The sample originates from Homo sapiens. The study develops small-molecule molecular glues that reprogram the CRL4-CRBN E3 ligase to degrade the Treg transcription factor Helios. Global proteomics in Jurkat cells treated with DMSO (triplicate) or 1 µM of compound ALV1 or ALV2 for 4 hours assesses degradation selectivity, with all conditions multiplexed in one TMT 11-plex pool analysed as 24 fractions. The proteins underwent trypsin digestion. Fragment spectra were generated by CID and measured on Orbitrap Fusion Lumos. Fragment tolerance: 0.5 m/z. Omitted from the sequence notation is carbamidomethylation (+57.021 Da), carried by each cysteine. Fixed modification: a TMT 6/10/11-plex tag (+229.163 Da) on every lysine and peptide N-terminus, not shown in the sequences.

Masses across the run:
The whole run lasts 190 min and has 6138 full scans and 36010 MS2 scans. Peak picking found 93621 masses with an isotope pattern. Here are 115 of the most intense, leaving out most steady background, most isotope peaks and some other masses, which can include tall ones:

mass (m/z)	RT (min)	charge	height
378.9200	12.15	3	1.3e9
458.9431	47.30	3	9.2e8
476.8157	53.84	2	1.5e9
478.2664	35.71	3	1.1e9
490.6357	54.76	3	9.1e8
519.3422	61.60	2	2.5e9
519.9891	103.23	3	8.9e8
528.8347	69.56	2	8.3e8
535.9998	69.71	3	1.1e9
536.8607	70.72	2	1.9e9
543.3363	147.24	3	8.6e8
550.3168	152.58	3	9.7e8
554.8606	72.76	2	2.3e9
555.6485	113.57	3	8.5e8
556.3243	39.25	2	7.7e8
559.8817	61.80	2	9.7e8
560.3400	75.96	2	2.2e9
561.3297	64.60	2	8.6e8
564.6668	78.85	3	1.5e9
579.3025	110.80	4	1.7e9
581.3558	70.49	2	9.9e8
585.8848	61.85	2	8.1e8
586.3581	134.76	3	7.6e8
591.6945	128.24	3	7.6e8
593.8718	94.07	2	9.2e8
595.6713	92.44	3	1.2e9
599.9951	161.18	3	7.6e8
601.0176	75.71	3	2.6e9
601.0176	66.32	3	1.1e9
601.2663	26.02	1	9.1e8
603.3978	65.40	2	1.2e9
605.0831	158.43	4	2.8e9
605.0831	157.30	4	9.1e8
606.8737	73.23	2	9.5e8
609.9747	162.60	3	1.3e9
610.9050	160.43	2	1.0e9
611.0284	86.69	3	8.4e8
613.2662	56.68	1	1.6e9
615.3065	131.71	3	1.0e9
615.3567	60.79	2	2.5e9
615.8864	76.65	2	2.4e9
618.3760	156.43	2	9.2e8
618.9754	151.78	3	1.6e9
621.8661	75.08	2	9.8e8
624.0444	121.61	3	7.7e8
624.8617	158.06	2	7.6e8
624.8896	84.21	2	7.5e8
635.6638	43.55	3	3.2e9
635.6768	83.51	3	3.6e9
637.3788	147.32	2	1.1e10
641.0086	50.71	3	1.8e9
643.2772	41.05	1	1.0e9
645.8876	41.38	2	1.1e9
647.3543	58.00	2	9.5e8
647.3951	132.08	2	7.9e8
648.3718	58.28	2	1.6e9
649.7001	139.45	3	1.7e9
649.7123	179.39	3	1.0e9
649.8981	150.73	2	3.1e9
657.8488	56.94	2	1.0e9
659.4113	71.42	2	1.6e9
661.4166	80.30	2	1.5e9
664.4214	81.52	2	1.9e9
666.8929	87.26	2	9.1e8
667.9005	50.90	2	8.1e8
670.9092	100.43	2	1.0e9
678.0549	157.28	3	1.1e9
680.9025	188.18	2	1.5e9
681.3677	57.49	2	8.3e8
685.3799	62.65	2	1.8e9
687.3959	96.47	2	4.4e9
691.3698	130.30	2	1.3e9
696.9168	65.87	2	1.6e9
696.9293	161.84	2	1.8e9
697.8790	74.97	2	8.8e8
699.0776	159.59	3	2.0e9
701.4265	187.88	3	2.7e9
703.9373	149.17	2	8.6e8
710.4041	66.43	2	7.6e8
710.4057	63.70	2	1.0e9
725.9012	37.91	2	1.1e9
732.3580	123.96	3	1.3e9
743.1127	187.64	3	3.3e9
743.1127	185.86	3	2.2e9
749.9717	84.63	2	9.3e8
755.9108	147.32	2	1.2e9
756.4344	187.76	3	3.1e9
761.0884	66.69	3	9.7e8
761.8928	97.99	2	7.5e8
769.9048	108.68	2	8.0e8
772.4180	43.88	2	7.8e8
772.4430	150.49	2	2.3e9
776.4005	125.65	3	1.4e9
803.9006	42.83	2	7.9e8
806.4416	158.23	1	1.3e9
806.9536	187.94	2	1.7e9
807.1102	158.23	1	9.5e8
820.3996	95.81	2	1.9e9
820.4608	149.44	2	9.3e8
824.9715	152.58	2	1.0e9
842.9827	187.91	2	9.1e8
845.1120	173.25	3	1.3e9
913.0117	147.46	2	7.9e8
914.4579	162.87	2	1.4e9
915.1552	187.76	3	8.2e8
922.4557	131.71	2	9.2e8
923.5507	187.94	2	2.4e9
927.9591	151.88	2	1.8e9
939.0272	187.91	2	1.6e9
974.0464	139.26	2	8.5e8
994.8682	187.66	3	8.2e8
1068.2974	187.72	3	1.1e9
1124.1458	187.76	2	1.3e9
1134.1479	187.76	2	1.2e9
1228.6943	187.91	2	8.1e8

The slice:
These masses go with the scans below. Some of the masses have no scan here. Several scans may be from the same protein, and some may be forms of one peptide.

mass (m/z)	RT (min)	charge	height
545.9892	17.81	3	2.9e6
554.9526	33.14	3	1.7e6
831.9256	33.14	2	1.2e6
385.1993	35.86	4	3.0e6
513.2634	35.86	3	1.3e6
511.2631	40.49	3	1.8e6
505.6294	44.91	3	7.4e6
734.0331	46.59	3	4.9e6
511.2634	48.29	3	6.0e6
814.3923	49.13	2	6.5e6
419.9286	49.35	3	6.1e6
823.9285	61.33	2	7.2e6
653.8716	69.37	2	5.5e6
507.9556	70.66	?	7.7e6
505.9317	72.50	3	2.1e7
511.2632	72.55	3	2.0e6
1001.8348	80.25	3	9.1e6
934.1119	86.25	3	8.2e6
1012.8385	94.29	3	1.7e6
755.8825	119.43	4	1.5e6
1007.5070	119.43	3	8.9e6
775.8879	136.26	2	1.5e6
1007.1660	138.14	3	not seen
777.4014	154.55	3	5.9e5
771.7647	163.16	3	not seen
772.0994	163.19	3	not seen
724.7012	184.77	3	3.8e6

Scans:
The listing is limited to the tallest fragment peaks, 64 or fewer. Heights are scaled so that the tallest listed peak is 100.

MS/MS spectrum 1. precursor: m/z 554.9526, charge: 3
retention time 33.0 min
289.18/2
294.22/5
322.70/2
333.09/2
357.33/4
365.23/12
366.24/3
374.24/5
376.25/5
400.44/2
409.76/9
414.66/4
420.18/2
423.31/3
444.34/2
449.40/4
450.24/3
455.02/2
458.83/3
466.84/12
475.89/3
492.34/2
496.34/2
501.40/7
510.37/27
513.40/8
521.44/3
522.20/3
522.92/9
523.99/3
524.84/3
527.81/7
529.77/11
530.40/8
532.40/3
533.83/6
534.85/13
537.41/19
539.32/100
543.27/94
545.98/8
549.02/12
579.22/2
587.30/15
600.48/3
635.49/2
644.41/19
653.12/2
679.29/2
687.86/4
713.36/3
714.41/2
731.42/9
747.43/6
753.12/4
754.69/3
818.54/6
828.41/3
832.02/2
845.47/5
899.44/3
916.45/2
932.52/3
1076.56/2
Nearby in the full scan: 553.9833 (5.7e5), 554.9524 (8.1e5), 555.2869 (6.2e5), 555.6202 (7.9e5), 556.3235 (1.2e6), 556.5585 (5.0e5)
Peak identities: b8^2 510.37, y6 644.41, y5 or b10^2 587.30, b7^2 466.84, parent-18^3 549.02, b9-18^2 529.77, b6^2 409.76, y7 731.42, b3 513.40, b6 818.54, b5 747.43, y3 376.25, y8 845.47, y5^2 294.22, y8^2 423.31, y9-17 899.44, y10^2 532.40, b4 600.48, y9^2 458.83, b7 932.52, y7-18 713.36, y8-17 828.41, b9 1076.56, y6^2 322.70, y2 289.18, y9 916.45
Leading candidate: GILSM[Oxidation]ANSGPNSNR
Estimated probability: 99%
From: RING-type E3 ubiquitin-protein ligase PPIL2 (PPIL2, Q13356)

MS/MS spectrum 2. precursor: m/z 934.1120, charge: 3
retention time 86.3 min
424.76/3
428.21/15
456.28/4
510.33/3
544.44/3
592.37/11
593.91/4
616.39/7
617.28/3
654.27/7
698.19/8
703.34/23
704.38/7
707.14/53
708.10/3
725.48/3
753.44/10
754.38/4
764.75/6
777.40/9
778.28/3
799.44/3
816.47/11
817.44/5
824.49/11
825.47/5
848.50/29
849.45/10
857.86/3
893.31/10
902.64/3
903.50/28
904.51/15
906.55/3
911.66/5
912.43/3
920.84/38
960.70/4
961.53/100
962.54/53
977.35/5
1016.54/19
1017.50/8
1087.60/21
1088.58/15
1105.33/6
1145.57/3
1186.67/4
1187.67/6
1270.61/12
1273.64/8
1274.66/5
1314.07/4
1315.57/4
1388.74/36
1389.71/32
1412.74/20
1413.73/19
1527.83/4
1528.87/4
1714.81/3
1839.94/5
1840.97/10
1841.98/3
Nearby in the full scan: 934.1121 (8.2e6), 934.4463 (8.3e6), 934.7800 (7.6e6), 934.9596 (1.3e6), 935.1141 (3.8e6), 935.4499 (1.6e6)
Peak identities: b7 961.53, y13^2 707.14, b7 M+1 962.54, y17^2 920.84, b11 1388.74, b11 M+1 1389.71, b6 or b14-18^2 848.50, y8 903.50, y6 703.34, y10 1087.60, y13 1412.74, y9 1016.54, y13 M+1 1413.73, y8 M+1 904.51, y10 M+1 1088.58, y7 816.47, b3 592.37, b15^2 893.31, b5 777.40, y13-18^2 698.19, b10 1273.64, y9 M+1 1017.50, y6 M+1 704.38, y5 616.39, y21^2 1105.33, y7 M+1 817.44, y17-18^2 911.66, b10 M+1 1274.66, y17 1839.94, y11 1186.67, y14 1527.83, y11^2 593.91, y4 456.28, y14 M+1 1528.87, y12 1315.57, b6^2 424.76, y5 M+1 617.28, b5 M+1 778.28, b9 1145.57, y10^2 544.44
Leading candidate: SCDGQALPSQDPEVALSLSCGHSR
Estimated probability: 99%
From: Ubiquitin carboxyl-terminal hydrolase 34 (USP34, Q70CQ2)

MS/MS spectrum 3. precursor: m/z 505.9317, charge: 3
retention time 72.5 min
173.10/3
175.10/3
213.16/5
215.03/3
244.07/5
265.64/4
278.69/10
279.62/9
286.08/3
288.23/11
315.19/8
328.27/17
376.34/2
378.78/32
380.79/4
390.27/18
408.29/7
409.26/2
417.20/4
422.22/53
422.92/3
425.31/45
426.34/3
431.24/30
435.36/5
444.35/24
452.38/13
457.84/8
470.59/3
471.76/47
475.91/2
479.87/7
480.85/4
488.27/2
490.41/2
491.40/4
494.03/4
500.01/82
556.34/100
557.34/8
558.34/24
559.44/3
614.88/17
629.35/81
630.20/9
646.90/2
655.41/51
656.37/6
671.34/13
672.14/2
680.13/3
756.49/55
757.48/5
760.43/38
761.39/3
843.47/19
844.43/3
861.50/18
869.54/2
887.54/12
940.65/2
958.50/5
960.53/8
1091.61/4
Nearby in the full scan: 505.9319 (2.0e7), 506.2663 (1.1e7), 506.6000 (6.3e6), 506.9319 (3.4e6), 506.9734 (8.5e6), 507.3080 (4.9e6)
Peak identities: y4 556.34, parent-18^3 500.01, b4 629.35, y6 756.49, b6-18^2 422.22, y5 655.41, b7-18^2 471.76, y3 425.31, b5 760.43, y6^2 378.78, b6^2 431.24, y7^2 444.35, b3 558.34, b6-18 843.47, b6 861.50, b1 390.27, b9^2 614.88, y5^2 328.27, b10^2 671.34, y7 887.54, y2 288.23, y4^2 278.69, b4 M+1 630.20, y4 M+1 557.34, b7 960.53, y8^2 479.87, y3-17 408.29, y5 M+1 656.37, y8 958.50, y6 M+1 757.48, y3^2 213.16, b5^2 380.79, b8 1091.61, y1 175.10, y3 M+1 426.34, b6-18 M+1 844.43, b3 M+1 559.44, b5 M+1 761.39, y7-18 869.54, y3-17 M+1 409.26
Leading candidate: CPAAMTVMHLR
Estimated probability: 99%
From: Polycomb complex protein BMI-1 (BMI1, P35226)

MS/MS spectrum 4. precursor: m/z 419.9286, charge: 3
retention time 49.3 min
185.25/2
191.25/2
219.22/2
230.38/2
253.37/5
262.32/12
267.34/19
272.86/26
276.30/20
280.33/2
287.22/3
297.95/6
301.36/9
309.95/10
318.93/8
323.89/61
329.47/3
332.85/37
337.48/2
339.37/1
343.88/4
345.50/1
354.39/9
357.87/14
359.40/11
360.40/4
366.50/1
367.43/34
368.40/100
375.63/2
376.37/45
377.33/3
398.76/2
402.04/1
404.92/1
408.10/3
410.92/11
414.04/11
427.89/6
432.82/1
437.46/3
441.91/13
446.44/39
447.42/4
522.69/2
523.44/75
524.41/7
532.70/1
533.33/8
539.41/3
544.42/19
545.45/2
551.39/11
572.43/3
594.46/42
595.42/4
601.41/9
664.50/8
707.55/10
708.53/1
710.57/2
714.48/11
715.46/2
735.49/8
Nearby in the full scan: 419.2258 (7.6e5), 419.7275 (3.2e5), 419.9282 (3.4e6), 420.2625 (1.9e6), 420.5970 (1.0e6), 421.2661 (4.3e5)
Peak identities: b5^2 368.40, y2 523.44, b4-18^2 323.89, y1 376.37, y3 594.46, y6^2 446.44, b4^2 332.85, b1 367.43, b3^2 276.30, b6^2 441.91, y2^2 262.32, b3 551.39, parent-18^3 414.04, b5-18^2 or y1-17 359.40, y4 707.55, y4^2 354.39, b4 664.50, b5 735.49, b3-18 533.33, y2 M+1 524.41, y3 M+1 595.42, y1 M+1 377.33, y4 M+1 708.53
Leading candidate: HPSLAFK
Estimated probability: 99%
From: F-box only protein 21 (FBXO21, O94952)

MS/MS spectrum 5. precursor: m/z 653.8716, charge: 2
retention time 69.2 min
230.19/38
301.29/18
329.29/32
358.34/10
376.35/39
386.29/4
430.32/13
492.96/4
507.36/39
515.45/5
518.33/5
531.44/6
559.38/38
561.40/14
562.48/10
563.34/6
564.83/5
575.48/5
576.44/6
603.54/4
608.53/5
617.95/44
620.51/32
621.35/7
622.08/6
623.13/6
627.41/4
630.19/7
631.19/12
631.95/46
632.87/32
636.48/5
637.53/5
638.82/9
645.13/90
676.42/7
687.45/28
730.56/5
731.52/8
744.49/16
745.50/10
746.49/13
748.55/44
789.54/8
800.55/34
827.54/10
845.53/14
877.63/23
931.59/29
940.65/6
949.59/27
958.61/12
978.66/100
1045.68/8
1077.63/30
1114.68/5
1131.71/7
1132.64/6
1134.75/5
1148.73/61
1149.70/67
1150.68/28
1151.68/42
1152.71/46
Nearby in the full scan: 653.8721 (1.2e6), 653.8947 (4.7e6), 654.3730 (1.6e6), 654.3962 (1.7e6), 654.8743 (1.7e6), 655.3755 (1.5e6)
Peak identities: parent-18^2 645.13, y8-18 931.59, y8 949.59, b4 744.49, b5 845.53, b3 631.19, b6 958.61, b5-18 827.54, b1 358.34, b7 1045.68, y7 789.54, y6 676.42, b6-18 940.65, b8-18 1114.68, b2 518.33, a3 603.54
Leading candidate: QCLLTLSSR
Estimated probability: 99%
From: Inactive phospholipase C-like protein 1 (PLCL1, Q15111)

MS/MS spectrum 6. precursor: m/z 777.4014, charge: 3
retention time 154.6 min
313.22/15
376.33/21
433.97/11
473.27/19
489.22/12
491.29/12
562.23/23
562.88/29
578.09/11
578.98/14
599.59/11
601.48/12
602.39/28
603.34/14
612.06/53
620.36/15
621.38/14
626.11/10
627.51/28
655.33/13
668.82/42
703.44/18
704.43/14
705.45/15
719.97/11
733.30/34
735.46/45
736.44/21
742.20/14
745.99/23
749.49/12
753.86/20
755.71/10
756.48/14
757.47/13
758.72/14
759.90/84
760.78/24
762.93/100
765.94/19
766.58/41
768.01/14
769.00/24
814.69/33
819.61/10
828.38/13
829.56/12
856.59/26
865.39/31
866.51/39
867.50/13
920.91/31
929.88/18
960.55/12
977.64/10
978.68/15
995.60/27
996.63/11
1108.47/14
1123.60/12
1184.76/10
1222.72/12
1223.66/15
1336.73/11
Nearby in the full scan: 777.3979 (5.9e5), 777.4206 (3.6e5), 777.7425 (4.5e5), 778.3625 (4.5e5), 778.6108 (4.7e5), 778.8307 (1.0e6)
Peak identities: no ion series assigned
Leading candidate: no reliable match

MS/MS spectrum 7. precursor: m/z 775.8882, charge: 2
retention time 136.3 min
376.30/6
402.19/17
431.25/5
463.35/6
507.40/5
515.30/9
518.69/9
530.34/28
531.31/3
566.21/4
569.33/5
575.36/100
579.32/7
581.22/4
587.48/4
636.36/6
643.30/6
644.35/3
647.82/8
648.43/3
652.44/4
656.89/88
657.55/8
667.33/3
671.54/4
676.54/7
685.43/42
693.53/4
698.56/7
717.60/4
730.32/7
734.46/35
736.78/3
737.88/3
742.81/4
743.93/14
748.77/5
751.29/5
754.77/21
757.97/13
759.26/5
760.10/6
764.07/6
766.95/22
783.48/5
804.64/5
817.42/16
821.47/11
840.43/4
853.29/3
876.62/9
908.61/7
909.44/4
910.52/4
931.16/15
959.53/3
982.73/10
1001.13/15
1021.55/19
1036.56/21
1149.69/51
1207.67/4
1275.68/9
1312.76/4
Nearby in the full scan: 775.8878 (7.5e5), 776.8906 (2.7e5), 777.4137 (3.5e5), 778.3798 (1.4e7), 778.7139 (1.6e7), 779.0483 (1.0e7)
Peak identities: b9 1149.69, b5 734.46, b3 530.34, parent-18^2 766.95, b8 1036.56, y9 1021.55, y3 402.19, y7 817.42, b6 821.47, y4 515.30, y6 730.32, b7 908.61, y5 643.30, b4-18 569.33, b2 431.25, b10 1312.76, b7 M+1 909.44, b4 587.48, y11 1207.67, b3 M+1 531.31
Leading candidate: NSVGFSSQLYGY
Estimated probability: 99%
From: Small ribosomal subunit protein mS27 (MRPS27, Q92552)

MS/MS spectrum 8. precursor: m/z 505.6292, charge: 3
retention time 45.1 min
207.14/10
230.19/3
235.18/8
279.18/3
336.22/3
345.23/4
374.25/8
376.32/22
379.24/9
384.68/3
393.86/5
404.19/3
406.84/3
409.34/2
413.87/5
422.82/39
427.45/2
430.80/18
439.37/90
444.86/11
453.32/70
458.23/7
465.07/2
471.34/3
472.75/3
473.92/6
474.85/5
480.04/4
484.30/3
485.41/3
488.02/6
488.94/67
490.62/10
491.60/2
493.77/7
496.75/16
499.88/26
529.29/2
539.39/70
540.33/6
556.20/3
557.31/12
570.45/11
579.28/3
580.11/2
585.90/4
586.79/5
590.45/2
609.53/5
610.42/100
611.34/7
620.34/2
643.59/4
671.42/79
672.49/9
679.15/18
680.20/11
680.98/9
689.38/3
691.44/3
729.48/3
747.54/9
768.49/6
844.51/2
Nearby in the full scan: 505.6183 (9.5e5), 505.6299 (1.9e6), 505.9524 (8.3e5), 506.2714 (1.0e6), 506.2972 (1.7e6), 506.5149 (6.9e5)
Peak identities: y3 610.42, b4 671.42, b6^2 453.32, y2 539.39, b7^2 488.94, y5^2 422.82, parent-18^3 499.88, y1 376.32, b3 557.31, b8^2 570.45, b4 M+1 672.49, y4 747.54, y4^2 374.25, y3 M+1 611.34, b2 458.23, y2 M+1 540.33, b5 768.49, y8^2 585.90, b1 345.23, b4^2 336.22, y5 844.51
Leading candidate: DIVNPHAYK
Estimated probability: 99%
From: Ubiquitin carboxyl-terminal hydrolase 34 (USP34, Q70CQ2)

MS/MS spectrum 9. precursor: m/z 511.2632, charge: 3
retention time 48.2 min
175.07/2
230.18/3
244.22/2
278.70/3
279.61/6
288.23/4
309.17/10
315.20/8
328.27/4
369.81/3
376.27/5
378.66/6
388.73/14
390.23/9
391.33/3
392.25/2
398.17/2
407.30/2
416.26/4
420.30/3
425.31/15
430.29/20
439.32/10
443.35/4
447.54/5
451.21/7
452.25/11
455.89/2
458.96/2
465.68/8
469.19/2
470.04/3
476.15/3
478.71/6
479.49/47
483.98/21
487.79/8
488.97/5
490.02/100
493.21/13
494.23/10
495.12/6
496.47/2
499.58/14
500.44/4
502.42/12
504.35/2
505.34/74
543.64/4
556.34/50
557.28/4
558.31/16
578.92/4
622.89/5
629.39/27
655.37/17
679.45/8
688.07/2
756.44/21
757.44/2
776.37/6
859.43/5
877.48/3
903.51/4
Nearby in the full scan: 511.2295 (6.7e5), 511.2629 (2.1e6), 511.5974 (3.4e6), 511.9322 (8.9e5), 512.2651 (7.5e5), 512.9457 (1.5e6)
Relative to scan 3, the neutral mass is about 15.99 Da heavier. Recurring here: that scan's y1, y2, y3, y4, y4^2, y5, y5^2 and y6. Shifted by that mass, divided by the ion's charge: scan 3's b5 to 776.37, b5^2 to 388.73, b6 to 877.48, b6^2 to 439.32, b9^2 to 622.89.
Peak identities: parent-18^3 505.34, y4 556.34, b4 629.39, y6 756.44, b6-18^2 430.29, y5 655.37, b3 558.31, y3 425.31, b5^2 388.73, y7^2 452.25, b6^2 439.32, b1 390.23, b4^2 315.20, y8^2 487.79, b10^2 679.45, b5 776.37, b6-18 859.43, b9^2 622.89, y5^2 328.27, y2 288.23, y4 M+1 557.28, y7 903.51, b6 877.48, b1 M+1 391.33, y4^2 278.70, y6 M+1 757.44, y3-18 407.30, y1 175.07
Leading candidate: CPAAM[Oxidation]TVMHLR
Estimated probability: 99%
From: Polycomb complex protein BMI-1 (BMI1, P35226)

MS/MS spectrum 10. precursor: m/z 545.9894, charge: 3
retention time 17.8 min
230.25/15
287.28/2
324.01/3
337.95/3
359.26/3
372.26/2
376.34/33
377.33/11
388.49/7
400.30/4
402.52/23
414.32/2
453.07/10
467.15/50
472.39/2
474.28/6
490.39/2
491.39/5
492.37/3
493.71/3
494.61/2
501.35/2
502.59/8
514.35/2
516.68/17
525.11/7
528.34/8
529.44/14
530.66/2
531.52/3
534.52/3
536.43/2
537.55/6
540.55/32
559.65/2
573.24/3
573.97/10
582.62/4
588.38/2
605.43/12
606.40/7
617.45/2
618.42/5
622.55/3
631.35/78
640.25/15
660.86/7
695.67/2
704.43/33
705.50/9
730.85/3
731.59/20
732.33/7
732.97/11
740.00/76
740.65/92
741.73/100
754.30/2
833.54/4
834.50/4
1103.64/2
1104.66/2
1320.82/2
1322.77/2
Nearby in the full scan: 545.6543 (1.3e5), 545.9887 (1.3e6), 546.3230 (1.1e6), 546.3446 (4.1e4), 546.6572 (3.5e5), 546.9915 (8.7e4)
Peak identities: b4^2 467.15, y1 376.34, y4 704.43, b3^2 402.52, b5^2 516.68, y3 605.43, y1 M+1 377.33, y4 M+1 705.50, y2-17 474.28, y2 491.39, y5 833.54, b2^2 337.95, y1-17 359.26
Leading candidate: SKEEVNDK
Estimated probability: 99%
From: Polycomb complex protein BMI-1 (BMI1, P35226)

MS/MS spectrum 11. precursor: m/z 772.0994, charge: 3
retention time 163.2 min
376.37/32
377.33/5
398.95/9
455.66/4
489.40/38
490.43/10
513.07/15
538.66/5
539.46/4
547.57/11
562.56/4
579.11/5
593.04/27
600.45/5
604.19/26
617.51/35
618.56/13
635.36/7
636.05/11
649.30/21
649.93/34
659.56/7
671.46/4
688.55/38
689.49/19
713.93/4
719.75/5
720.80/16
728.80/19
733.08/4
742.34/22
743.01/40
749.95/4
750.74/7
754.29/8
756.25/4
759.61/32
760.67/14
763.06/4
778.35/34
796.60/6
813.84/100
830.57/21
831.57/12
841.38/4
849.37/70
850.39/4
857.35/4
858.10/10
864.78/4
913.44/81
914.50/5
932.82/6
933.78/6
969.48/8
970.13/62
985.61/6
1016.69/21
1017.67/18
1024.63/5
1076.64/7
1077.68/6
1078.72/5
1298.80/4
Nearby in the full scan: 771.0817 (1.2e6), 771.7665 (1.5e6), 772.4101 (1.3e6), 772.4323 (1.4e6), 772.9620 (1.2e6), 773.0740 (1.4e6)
Peak identities: b12^2 813.84, b14^2 913.44, b13^2 849.37, y2 489.40, y4 688.55, y3 617.51, b11^2 778.35, y1 376.37, y5 759.61, b8^2 593.04, b10^2 742.34, y6 830.57, y7 1016.69, b9^2 649.30, y4 M+1 689.49, b7^2 513.07, y5 M+1 760.67, y3 M+1 618.56, y6 M+1 831.57, y2 M+1 490.43, b5^2 398.95, b4 659.56, b5 796.60, y1 M+1 377.33, y3-17 600.45, b7 1024.63, y4-17 671.46
Leading candidate: LSTQHIDCIWAAAQLK via the M+1 peak
Estimated probability: 99%
From: Ubiquitin carboxyl-terminal hydrolase 34 (USP34, Q70CQ2)

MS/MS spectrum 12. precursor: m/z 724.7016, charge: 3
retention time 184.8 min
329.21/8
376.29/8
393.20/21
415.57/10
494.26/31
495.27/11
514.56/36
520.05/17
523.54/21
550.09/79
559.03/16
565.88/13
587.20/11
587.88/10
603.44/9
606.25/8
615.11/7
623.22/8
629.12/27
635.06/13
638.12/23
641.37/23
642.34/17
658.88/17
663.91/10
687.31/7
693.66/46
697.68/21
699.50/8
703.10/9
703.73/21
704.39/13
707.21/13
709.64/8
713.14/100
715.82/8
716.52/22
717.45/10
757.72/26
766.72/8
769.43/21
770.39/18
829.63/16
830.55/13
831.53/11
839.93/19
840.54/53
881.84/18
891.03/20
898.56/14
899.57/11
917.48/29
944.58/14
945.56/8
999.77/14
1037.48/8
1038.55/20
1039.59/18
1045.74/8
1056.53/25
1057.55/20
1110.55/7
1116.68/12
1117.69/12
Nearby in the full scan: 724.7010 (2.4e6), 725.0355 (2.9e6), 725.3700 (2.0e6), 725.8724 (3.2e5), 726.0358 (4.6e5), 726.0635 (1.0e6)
Peak identities: b8-18^2 550.09, b11-18^2 693.66, y4 494.26, y9 1056.53, y5 641.37, b10^2 638.12, b4 716.52, y6 769.43, y3 393.20, y9 M+1 1057.55, b13^2 839.93, b5 829.63, b8^2 559.03, y7 898.56, b6 944.58, b16^2 999.77, b8 1116.68, y4 M+1 495.27, b4 M+1 717.45, b3 603.44, b6 M+1 945.56, b7 1045.74, y5-18 623.22, b12^2 766.72, y10-17 1110.55, y11^2 615.11
Leading candidate: MLEILDTAGTEQFTAM[Oxidation]R
Estimated probability: 99%
From: Ras-related protein Rap-1b (RAP1B, P61224) (or a close relative)

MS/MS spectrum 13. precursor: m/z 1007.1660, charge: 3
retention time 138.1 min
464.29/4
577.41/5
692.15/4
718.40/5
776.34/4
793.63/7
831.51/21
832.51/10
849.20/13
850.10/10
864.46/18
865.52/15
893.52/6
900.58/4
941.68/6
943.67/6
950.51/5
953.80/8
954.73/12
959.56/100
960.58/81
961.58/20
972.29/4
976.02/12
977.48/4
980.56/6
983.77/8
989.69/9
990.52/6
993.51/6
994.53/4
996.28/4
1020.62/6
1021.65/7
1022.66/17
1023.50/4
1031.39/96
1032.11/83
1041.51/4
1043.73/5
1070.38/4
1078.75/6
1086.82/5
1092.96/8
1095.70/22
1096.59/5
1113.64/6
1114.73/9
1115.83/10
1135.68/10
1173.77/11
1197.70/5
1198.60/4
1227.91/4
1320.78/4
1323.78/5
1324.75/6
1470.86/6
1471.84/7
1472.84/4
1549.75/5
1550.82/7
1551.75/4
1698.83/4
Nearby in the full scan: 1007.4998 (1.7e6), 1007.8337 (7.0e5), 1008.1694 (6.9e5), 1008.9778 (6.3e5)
Peak identities: b7 959.56, y20^2 1031.39, b6 831.51, y8 864.46, y16^2 849.20, y11 1135.68, b6 M+1 832.51, b19^2 1078.75, b9 1113.64, y10 1020.62, b12 1470.86, y15 1549.75, y5 577.41, y4 464.29, b14 1698.83
Leading candidate: SGTQDIQPGPLFNNN[Deamidated]ADGVATDITSTR
Estimated probability: 35%
Lower-ranked matches: SGTQDIQPGPLFNN[Deamidated]NADGVATDITSTR [35%]; SGTQDIQPGPLFN[Deamidated]NNADGVATDITSTR [20%]
The fragments leave the site open.
From: Zinc finger CCCH-type antiviral protein 1 (ZC3HAV1, Q7Z2W4)

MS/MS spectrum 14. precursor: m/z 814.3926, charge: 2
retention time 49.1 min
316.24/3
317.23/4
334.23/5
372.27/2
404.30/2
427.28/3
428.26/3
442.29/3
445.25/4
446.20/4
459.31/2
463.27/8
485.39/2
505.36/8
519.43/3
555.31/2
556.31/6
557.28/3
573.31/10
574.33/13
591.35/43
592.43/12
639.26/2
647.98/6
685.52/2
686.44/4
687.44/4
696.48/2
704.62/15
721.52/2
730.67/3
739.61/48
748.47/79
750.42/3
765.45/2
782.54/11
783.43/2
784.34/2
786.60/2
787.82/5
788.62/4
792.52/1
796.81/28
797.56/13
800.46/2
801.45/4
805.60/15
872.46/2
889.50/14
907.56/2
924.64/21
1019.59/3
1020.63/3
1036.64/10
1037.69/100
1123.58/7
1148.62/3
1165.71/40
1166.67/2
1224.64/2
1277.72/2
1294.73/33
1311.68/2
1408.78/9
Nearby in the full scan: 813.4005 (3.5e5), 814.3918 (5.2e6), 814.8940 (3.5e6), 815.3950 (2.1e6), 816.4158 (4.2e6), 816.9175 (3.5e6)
Peak identities: b8 1037.69, b5 739.61, y5 591.35, b9 1165.71, b10 1294.73, b7 924.64, parent-18^2 805.60, y8 889.50, y5-17 or b4-18 574.33, b4 592.43, a6 782.54, y5-18 573.31, y9 1036.64, b11 1408.78, y4 463.27, b3 505.36, y10 1123.58, y3 334.23, y4-17 446.20, y7-17 801.45, y6-17 687.44, y4-18 445.25, y6-18 686.44, b8-17 1020.63, y3-18 316.24, b9-17 1148.62, y8-17 872.46, y11 1224.64, b2 404.30, b10-17 1277.72, b5-18 721.52, y7-18 800.46, b7-17 907.56, b9 M+1 1166.67, b6-18 792.52
Leading candidate: SSTSFANIQENSN
Estimated probability: 99%
From: Osteopetrosis-associated transmembrane protein 1 (OSTM1, Q86WC4)

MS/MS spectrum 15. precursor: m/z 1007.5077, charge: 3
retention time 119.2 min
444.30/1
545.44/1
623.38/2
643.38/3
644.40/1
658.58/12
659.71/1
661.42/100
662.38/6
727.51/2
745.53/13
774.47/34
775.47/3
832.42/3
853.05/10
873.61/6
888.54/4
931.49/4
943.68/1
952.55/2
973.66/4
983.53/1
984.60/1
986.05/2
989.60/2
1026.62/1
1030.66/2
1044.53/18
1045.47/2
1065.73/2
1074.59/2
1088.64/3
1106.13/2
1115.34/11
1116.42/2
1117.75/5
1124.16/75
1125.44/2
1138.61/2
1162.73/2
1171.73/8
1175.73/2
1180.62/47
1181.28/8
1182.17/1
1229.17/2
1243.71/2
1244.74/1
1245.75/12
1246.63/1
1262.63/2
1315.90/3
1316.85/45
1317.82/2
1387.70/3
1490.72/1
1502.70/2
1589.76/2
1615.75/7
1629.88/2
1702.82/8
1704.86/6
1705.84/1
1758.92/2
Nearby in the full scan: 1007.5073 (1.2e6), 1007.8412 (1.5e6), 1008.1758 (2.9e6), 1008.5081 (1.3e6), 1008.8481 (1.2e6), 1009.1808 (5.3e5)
Peak identities: y6 661.42, b21^2 1124.16, b22^2 1180.62, b12 1316.85, y7 774.47, b5 745.53, b11 1245.75, b4 658.58, b21-18^2 1115.34, y16^2 853.05, b22-18^2 1171.73, y6 M+1 662.38, y16 1704.86, y8 873.61, b9 1117.75, b7 973.66, y17^2 888.54, y7 M+1 775.47, y6-18 643.38, y10 1088.64, y15-18 1589.76, y11 1175.73, b12 M+1 1317.82, b16 1758.92, y23^2 1138.61, b15 1629.88, b8 1030.66, y16 M+1 1705.84, b11 M+1 1246.63, y6-18 M+1 644.40, b4 M+1 659.71, b3 545.44
Leading candidate: ITTLSPMGSGAAPSEESSSQVLPSSSQR
Estimated probability: 99%
From: KAT8 regulatory NSL complex subunit 3 (KANSL3, Q9P2N6)

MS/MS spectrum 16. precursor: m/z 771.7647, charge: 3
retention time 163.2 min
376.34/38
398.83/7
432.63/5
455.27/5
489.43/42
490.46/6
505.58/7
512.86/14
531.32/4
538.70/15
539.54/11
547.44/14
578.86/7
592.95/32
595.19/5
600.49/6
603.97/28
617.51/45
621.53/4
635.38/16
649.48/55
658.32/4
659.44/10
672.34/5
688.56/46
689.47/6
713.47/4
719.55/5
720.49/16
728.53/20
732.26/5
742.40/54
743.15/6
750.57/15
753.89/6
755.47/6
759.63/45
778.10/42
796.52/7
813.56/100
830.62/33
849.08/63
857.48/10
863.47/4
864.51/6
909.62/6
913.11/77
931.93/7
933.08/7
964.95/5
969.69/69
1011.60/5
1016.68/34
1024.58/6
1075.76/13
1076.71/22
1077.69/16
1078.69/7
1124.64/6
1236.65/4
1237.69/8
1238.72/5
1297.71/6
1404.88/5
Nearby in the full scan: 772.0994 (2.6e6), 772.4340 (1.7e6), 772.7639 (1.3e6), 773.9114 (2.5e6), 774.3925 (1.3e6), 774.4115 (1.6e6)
Peak identities: b12^2 813.56, b14^2 913.11, b15^2 969.69, b13^2 849.08, b9^2 649.48, b10^2 742.40, y4 688.56, y5 or y11^2 759.63, y3 617.51, b11^2 778.10, y2 489.43, y1 376.34, y7 1016.68, y6 830.62, b8^2 592.95, y11-18^2 750.57, b7^2 512.86, b4 659.44, b5^2 398.83, b5 796.52, b6 909.62, y4 M+1 689.47, b9 1297.71, b7 1024.58, y2 M+1 490.46, y3-17 600.49, y10 1404.88, b3 531.32
Leading candidate: LSTQHIDCIWAAAQLK
Estimated probability: 99%
From: Ubiquitin carboxyl-terminal hydrolase 34 (USP34, Q70CQ2)

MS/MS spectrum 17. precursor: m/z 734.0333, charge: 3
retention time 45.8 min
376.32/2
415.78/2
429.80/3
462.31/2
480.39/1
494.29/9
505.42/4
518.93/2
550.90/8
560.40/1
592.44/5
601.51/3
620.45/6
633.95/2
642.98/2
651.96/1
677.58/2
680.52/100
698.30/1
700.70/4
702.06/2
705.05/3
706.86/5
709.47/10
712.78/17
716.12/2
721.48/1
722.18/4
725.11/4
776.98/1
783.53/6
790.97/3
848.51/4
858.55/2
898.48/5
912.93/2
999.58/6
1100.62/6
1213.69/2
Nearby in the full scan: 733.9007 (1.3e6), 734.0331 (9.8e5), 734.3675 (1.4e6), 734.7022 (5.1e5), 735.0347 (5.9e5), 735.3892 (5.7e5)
Peak identities: b11^2 709.47, b7^2 or y10^3 494.29, y6 999.58, y4 783.53, y3 620.45, y5 898.48, b9-18^2 592.44, y2 505.42, b13^2 848.51, b9^2 601.51, b6^2 429.80, b12^2 790.97, a2 462.31, y8 1213.69, y1 376.32, b6 858.55, b5 721.48
Leading candidate: M[Oxidation]ISSGHELTTDYDEK
Estimated probability: 99%
From: Ubiquitin carboxyl-terminal hydrolase 34 (USP34, Q70CQ2)

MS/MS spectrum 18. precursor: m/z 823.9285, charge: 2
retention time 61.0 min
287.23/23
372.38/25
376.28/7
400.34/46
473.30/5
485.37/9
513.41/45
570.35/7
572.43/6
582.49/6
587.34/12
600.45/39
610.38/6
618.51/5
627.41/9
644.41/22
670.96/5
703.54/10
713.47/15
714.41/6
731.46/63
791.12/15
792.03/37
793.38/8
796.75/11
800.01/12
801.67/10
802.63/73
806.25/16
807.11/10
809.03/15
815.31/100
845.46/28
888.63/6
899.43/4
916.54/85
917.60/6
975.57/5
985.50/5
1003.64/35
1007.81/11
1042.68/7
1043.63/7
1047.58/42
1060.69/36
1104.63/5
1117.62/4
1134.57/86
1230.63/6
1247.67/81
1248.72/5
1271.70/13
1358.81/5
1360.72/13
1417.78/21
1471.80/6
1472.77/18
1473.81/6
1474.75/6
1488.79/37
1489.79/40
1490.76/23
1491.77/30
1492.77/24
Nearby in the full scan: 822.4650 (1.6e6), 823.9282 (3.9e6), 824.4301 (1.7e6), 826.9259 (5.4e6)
Against scan 1, this peptide measures about 15.99 Da lighter. Recurring here: that scan's b3, b4, y3, y6, y8 and y9. Shifted by that mass: scan 1's b6 to 802.63, b9 to 1060.69.
Peak identities: parent-18^2 815.31, y11 1134.57, y9 916.54, y12 1247.67, b6 802.63, y7 or b5 731.46, b2 400.34, b3 513.41, y10 1047.58, b4 600.45, b9 1060.69, b8 1003.64, y8 845.46, a2 372.38, b1 287.23, y6 644.41, b13 1472.77, b5-18 713.47, y13 1360.72, b11 1271.70, y5 587.34, a5 703.54, a3 485.37, y6-17 627.41, b9-18 1042.68, y5-17 570.35, y3 376.28, b13 M+1 1473.81, a4 572.43, b4-18 582.49, a7 888.63, y9 M+1 917.60, y12-17 1230.63, y4-17 473.30, a8 975.57, y12 M+1 1248.72, b12 1358.81, b8-18 985.50, y11-17 1117.62, y9-17 899.43
Leading candidate: GILSMANSGPNSNR
Estimated probability: 99%
From: RING-type E3 ubiquitin-protein ligase PPIL2 (PPIL2, Q13356)

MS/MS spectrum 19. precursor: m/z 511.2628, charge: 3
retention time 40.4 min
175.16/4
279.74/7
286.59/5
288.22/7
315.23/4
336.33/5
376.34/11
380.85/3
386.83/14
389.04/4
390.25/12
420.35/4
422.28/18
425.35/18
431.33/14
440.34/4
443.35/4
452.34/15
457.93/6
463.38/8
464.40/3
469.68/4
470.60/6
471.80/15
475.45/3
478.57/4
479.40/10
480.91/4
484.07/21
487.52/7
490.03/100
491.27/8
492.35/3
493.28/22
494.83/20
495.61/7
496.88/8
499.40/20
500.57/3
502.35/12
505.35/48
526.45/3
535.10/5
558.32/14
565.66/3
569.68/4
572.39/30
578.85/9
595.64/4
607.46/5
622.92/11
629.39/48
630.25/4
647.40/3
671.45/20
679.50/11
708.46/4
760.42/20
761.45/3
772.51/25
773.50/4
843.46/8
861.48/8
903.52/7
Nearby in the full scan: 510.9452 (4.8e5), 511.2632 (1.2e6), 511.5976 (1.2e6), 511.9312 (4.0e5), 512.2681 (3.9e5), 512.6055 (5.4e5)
The same precursor as scan 9, but 8 min earlier. A modification may sit on another residue here, which would move the fragments between the two sites. Shared peaks include scan 9's b4, b9^2, b10^2, y1, y2, y3, y7 and y7^2.
Peak identities: parent-18^3 505.35, b4 629.39, y4 572.39, y6 772.51, b5 760.42, y5 671.45, b6-18^2 422.28, y3 425.35, y7^2 452.34, b7-18^2 471.80, b6^2 431.33, y6^2 386.83, b3 558.32, b1 390.25, b10^2 679.50, b9^2 622.92, b6 861.48, b6-18 843.46, y2 288.22, y7 903.52, y5^2 336.33, y1 175.16, b4 M+1 630.25, b7^2 480.91, y6 M+1 773.50, b5 M+1 761.45
Leading candidate: CPAAMTVM[Oxidation]HLR
Estimated probability: 99%
From: Polycomb complex protein BMI-1 (BMI1, P35226)

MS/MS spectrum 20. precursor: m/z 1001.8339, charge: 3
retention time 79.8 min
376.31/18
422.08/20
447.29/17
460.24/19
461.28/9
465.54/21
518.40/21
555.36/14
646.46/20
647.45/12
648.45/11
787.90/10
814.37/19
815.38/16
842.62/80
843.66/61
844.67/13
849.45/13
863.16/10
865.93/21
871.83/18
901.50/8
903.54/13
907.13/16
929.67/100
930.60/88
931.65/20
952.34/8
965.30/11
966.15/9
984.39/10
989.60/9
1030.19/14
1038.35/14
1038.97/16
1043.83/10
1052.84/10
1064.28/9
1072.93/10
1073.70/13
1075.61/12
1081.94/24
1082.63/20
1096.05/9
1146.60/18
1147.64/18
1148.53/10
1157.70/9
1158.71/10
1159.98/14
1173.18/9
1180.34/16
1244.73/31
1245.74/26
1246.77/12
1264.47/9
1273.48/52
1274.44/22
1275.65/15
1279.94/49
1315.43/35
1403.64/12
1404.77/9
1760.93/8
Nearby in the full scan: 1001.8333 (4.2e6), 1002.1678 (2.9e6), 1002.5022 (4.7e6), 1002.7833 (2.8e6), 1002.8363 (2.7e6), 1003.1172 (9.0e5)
Peak identities: no ion series assigned
Leading candidate: no peptide assigned

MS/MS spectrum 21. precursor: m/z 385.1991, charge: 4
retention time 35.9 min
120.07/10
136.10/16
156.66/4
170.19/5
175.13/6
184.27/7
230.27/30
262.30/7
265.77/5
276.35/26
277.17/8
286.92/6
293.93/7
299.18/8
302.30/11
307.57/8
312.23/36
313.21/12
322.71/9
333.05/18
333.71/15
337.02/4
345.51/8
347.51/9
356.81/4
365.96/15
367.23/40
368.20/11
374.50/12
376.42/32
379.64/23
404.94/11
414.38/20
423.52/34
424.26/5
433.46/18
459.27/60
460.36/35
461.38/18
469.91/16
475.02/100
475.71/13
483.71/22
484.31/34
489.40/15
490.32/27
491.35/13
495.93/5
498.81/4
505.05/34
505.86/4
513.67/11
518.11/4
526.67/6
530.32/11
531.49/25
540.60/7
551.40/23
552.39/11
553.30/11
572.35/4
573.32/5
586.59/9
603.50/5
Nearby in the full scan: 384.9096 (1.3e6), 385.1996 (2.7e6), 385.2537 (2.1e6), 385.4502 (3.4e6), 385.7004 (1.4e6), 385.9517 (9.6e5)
Peak identities: y3 459.27, b1 367.23, y2 312.23, y7^2 423.52, y8^2 505.05, y3^2 230.27, b7-18^2 531.49, b6^2 483.71, b5^2 433.46, immonium Y 136.10, y6^2 365.96, b4^2 404.94, b2 530.32, b1 M+1 368.20, immonium F 120.07, y9^2 586.59, y1 175.13, y4 572.35
Leading candidate: HYYDGTIFHR
Estimated probability: 99%
From: RING-type E3 ubiquitin-protein ligase PPIL2 (PPIL2, Q13356)

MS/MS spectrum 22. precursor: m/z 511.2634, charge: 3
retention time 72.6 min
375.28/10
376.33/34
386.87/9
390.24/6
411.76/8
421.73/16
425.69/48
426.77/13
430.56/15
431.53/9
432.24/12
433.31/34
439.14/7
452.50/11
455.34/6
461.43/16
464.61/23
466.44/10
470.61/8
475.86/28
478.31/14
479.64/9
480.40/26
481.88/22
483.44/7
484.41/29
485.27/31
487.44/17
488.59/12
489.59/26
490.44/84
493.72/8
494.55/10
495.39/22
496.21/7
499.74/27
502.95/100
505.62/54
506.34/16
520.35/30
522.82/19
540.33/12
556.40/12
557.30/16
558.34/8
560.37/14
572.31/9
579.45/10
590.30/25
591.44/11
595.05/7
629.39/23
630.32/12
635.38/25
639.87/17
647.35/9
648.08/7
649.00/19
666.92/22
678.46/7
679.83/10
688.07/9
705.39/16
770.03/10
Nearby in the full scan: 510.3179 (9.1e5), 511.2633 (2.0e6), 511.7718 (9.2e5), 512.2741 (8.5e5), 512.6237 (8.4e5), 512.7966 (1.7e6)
Peak identities: parent-18^3 505.62, y3 425.69, b4 629.39, b2 487.44, y3 M+1 426.77, y4 556.40, y7^2 452.50, b1 390.24
Leading candidate: CPAAM[Oxidation]TVMHLR
Estimated probability: 45%
Lower-ranked matches: CPAAMTVM[Oxidation]HLR [20%]
The fragments leave the site open.
From: Polycomb complex protein BMI-1 (BMI1, P35226), if the peptide is right

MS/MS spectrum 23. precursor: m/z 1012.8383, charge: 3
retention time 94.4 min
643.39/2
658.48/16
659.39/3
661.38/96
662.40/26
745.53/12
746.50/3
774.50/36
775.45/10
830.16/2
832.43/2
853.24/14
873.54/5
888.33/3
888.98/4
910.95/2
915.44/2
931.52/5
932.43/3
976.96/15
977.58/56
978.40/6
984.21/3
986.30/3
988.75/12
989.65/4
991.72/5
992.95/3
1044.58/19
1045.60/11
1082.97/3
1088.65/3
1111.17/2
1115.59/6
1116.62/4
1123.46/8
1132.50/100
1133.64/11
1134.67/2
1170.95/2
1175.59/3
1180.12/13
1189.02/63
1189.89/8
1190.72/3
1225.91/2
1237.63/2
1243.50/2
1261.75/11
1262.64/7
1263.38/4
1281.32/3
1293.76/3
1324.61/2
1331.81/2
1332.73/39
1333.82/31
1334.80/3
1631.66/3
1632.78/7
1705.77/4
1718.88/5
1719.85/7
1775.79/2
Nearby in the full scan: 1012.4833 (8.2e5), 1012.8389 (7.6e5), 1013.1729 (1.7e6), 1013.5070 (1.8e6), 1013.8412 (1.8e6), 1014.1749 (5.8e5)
Relative to scan 15, the neutral mass is about 15.99 Da heavier. Recurring here: scan 15's b4, b5, y6, y7, y8, y10, y11 and y16^2. Shifted by that mass, divided by the ion's charge: that scan's b11 to 1261.75, b12 to 1332.73, b21^2 to 1132.50, b22^2 to 1189.02.
Peak identities: b21^2 1132.50, y6 661.38, b22^2 1189.02, b12 1332.73, y7 774.50, b12 M+1 1333.82, y6 M+1 662.40, b4 658.48, y16^2 853.24, b5 745.53, b11 1261.75, y7 M+1 775.45, b9-18 1115.59, y8 873.54, b17^2 931.52, b9-18 M+1 1116.62, b5 M+1 746.50, b4 M+1 659.39, y10 1088.65, y11 1175.59, y17 1775.79, y6-18 643.39
Leading candidate: ITTLSPM[Oxidation]GSGAAPSEESSSQVLPSSSQR
Estimated probability: 90%
From: KAT8 regulatory NSL complex subunit 3 (KANSL3, Q9P2N6)

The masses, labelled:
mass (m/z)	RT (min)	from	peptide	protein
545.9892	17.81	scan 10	SKEEVNDK	BMI1
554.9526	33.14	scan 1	GILSM[Oxidation]ANSGPNSNR	PPIL2
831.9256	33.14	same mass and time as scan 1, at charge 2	GILSM[Oxidation]ANSGPNSNR	PPIL2
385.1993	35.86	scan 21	HYYDGTIFHR	PPIL2
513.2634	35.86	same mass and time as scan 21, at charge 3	HYYDGTIFHR	PPIL2
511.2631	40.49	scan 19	CPAAMTVM[Oxidation]HLR	BMI1
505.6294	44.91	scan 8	DIVNPHAYK	USP34
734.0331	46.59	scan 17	M[Oxidation]ISSGHELTTDYDEK	USP34
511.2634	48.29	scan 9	CPAAM[Oxidation]TVMHLR	BMI1
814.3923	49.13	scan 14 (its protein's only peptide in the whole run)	SSTSFANIQENSN	OSTM1 (rests on one peptide)
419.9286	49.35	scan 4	HPSLAFK	FBXO21
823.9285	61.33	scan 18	GILSMANSGPNSNR	PPIL2
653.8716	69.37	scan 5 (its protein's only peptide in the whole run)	QCLLTLSSR	PLCL1 (rests on one peptide)
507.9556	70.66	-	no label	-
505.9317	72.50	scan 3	CPAAMTVMHLR	BMI1
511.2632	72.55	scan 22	CPAAM[Oxidation]TVMHLR (only a guess)	BMI1, if the peptide is right
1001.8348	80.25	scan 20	no label	-
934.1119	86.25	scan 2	SCDGQALPSQDPEVALSLSCGHSR	USP34
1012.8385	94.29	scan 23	ITTLSPM[Oxidation]GSGAAPSEESSSQVLPSSSQR	KANSL3
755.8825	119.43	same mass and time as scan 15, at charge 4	ITTLSPMGSGAAPSEESSSQVLPSSSQR	KANSL3
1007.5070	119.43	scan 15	ITTLSPMGSGAAPSEESSSQVLPSSSQR	KANSL3
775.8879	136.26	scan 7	NSVGFSSQLYGY	MRPS27
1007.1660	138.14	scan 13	SGTQDIQPGPLFNNN[Deamidated]ADGVATDITSTR (site uncertain)	ZC3HAV1
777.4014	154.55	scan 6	no label	-
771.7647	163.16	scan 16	LSTQHIDCIWAAAQLK	USP34
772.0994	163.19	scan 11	LSTQHIDCIWAAAQLK via the M+1 peak	USP34
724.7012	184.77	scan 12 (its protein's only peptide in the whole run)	MLEILDTAGTEQFTAM[Oxidation]R	RAP1B (or a close relative) (rests on one peptide)

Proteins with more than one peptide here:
- Scans 1, 18 and 21: 2 peptides of RING-type E3 ubiquitin-protein ligase PPIL2 (PPIL2, Q13356). These scans cover residues 314-323 and 364-377 of its 520 residues.
- Scans 2, 8, 11, 16 and 17: 4 peptides of Ubiquitin carboxyl-terminal hydrolase 34 (USP34, Q70CQ2). These scans cover residues 404-419, 1281-1295, 2171-2179 and 3485-3508 of its 3546 residues.
- Scans 3, 9, 10 and 19: 2 peptides of Polycomb complex protein BMI-1 (BMI1, P35226). These scans cover residues 154-161 and 166-176 of its 326 residues. Scan 22 may belong here too.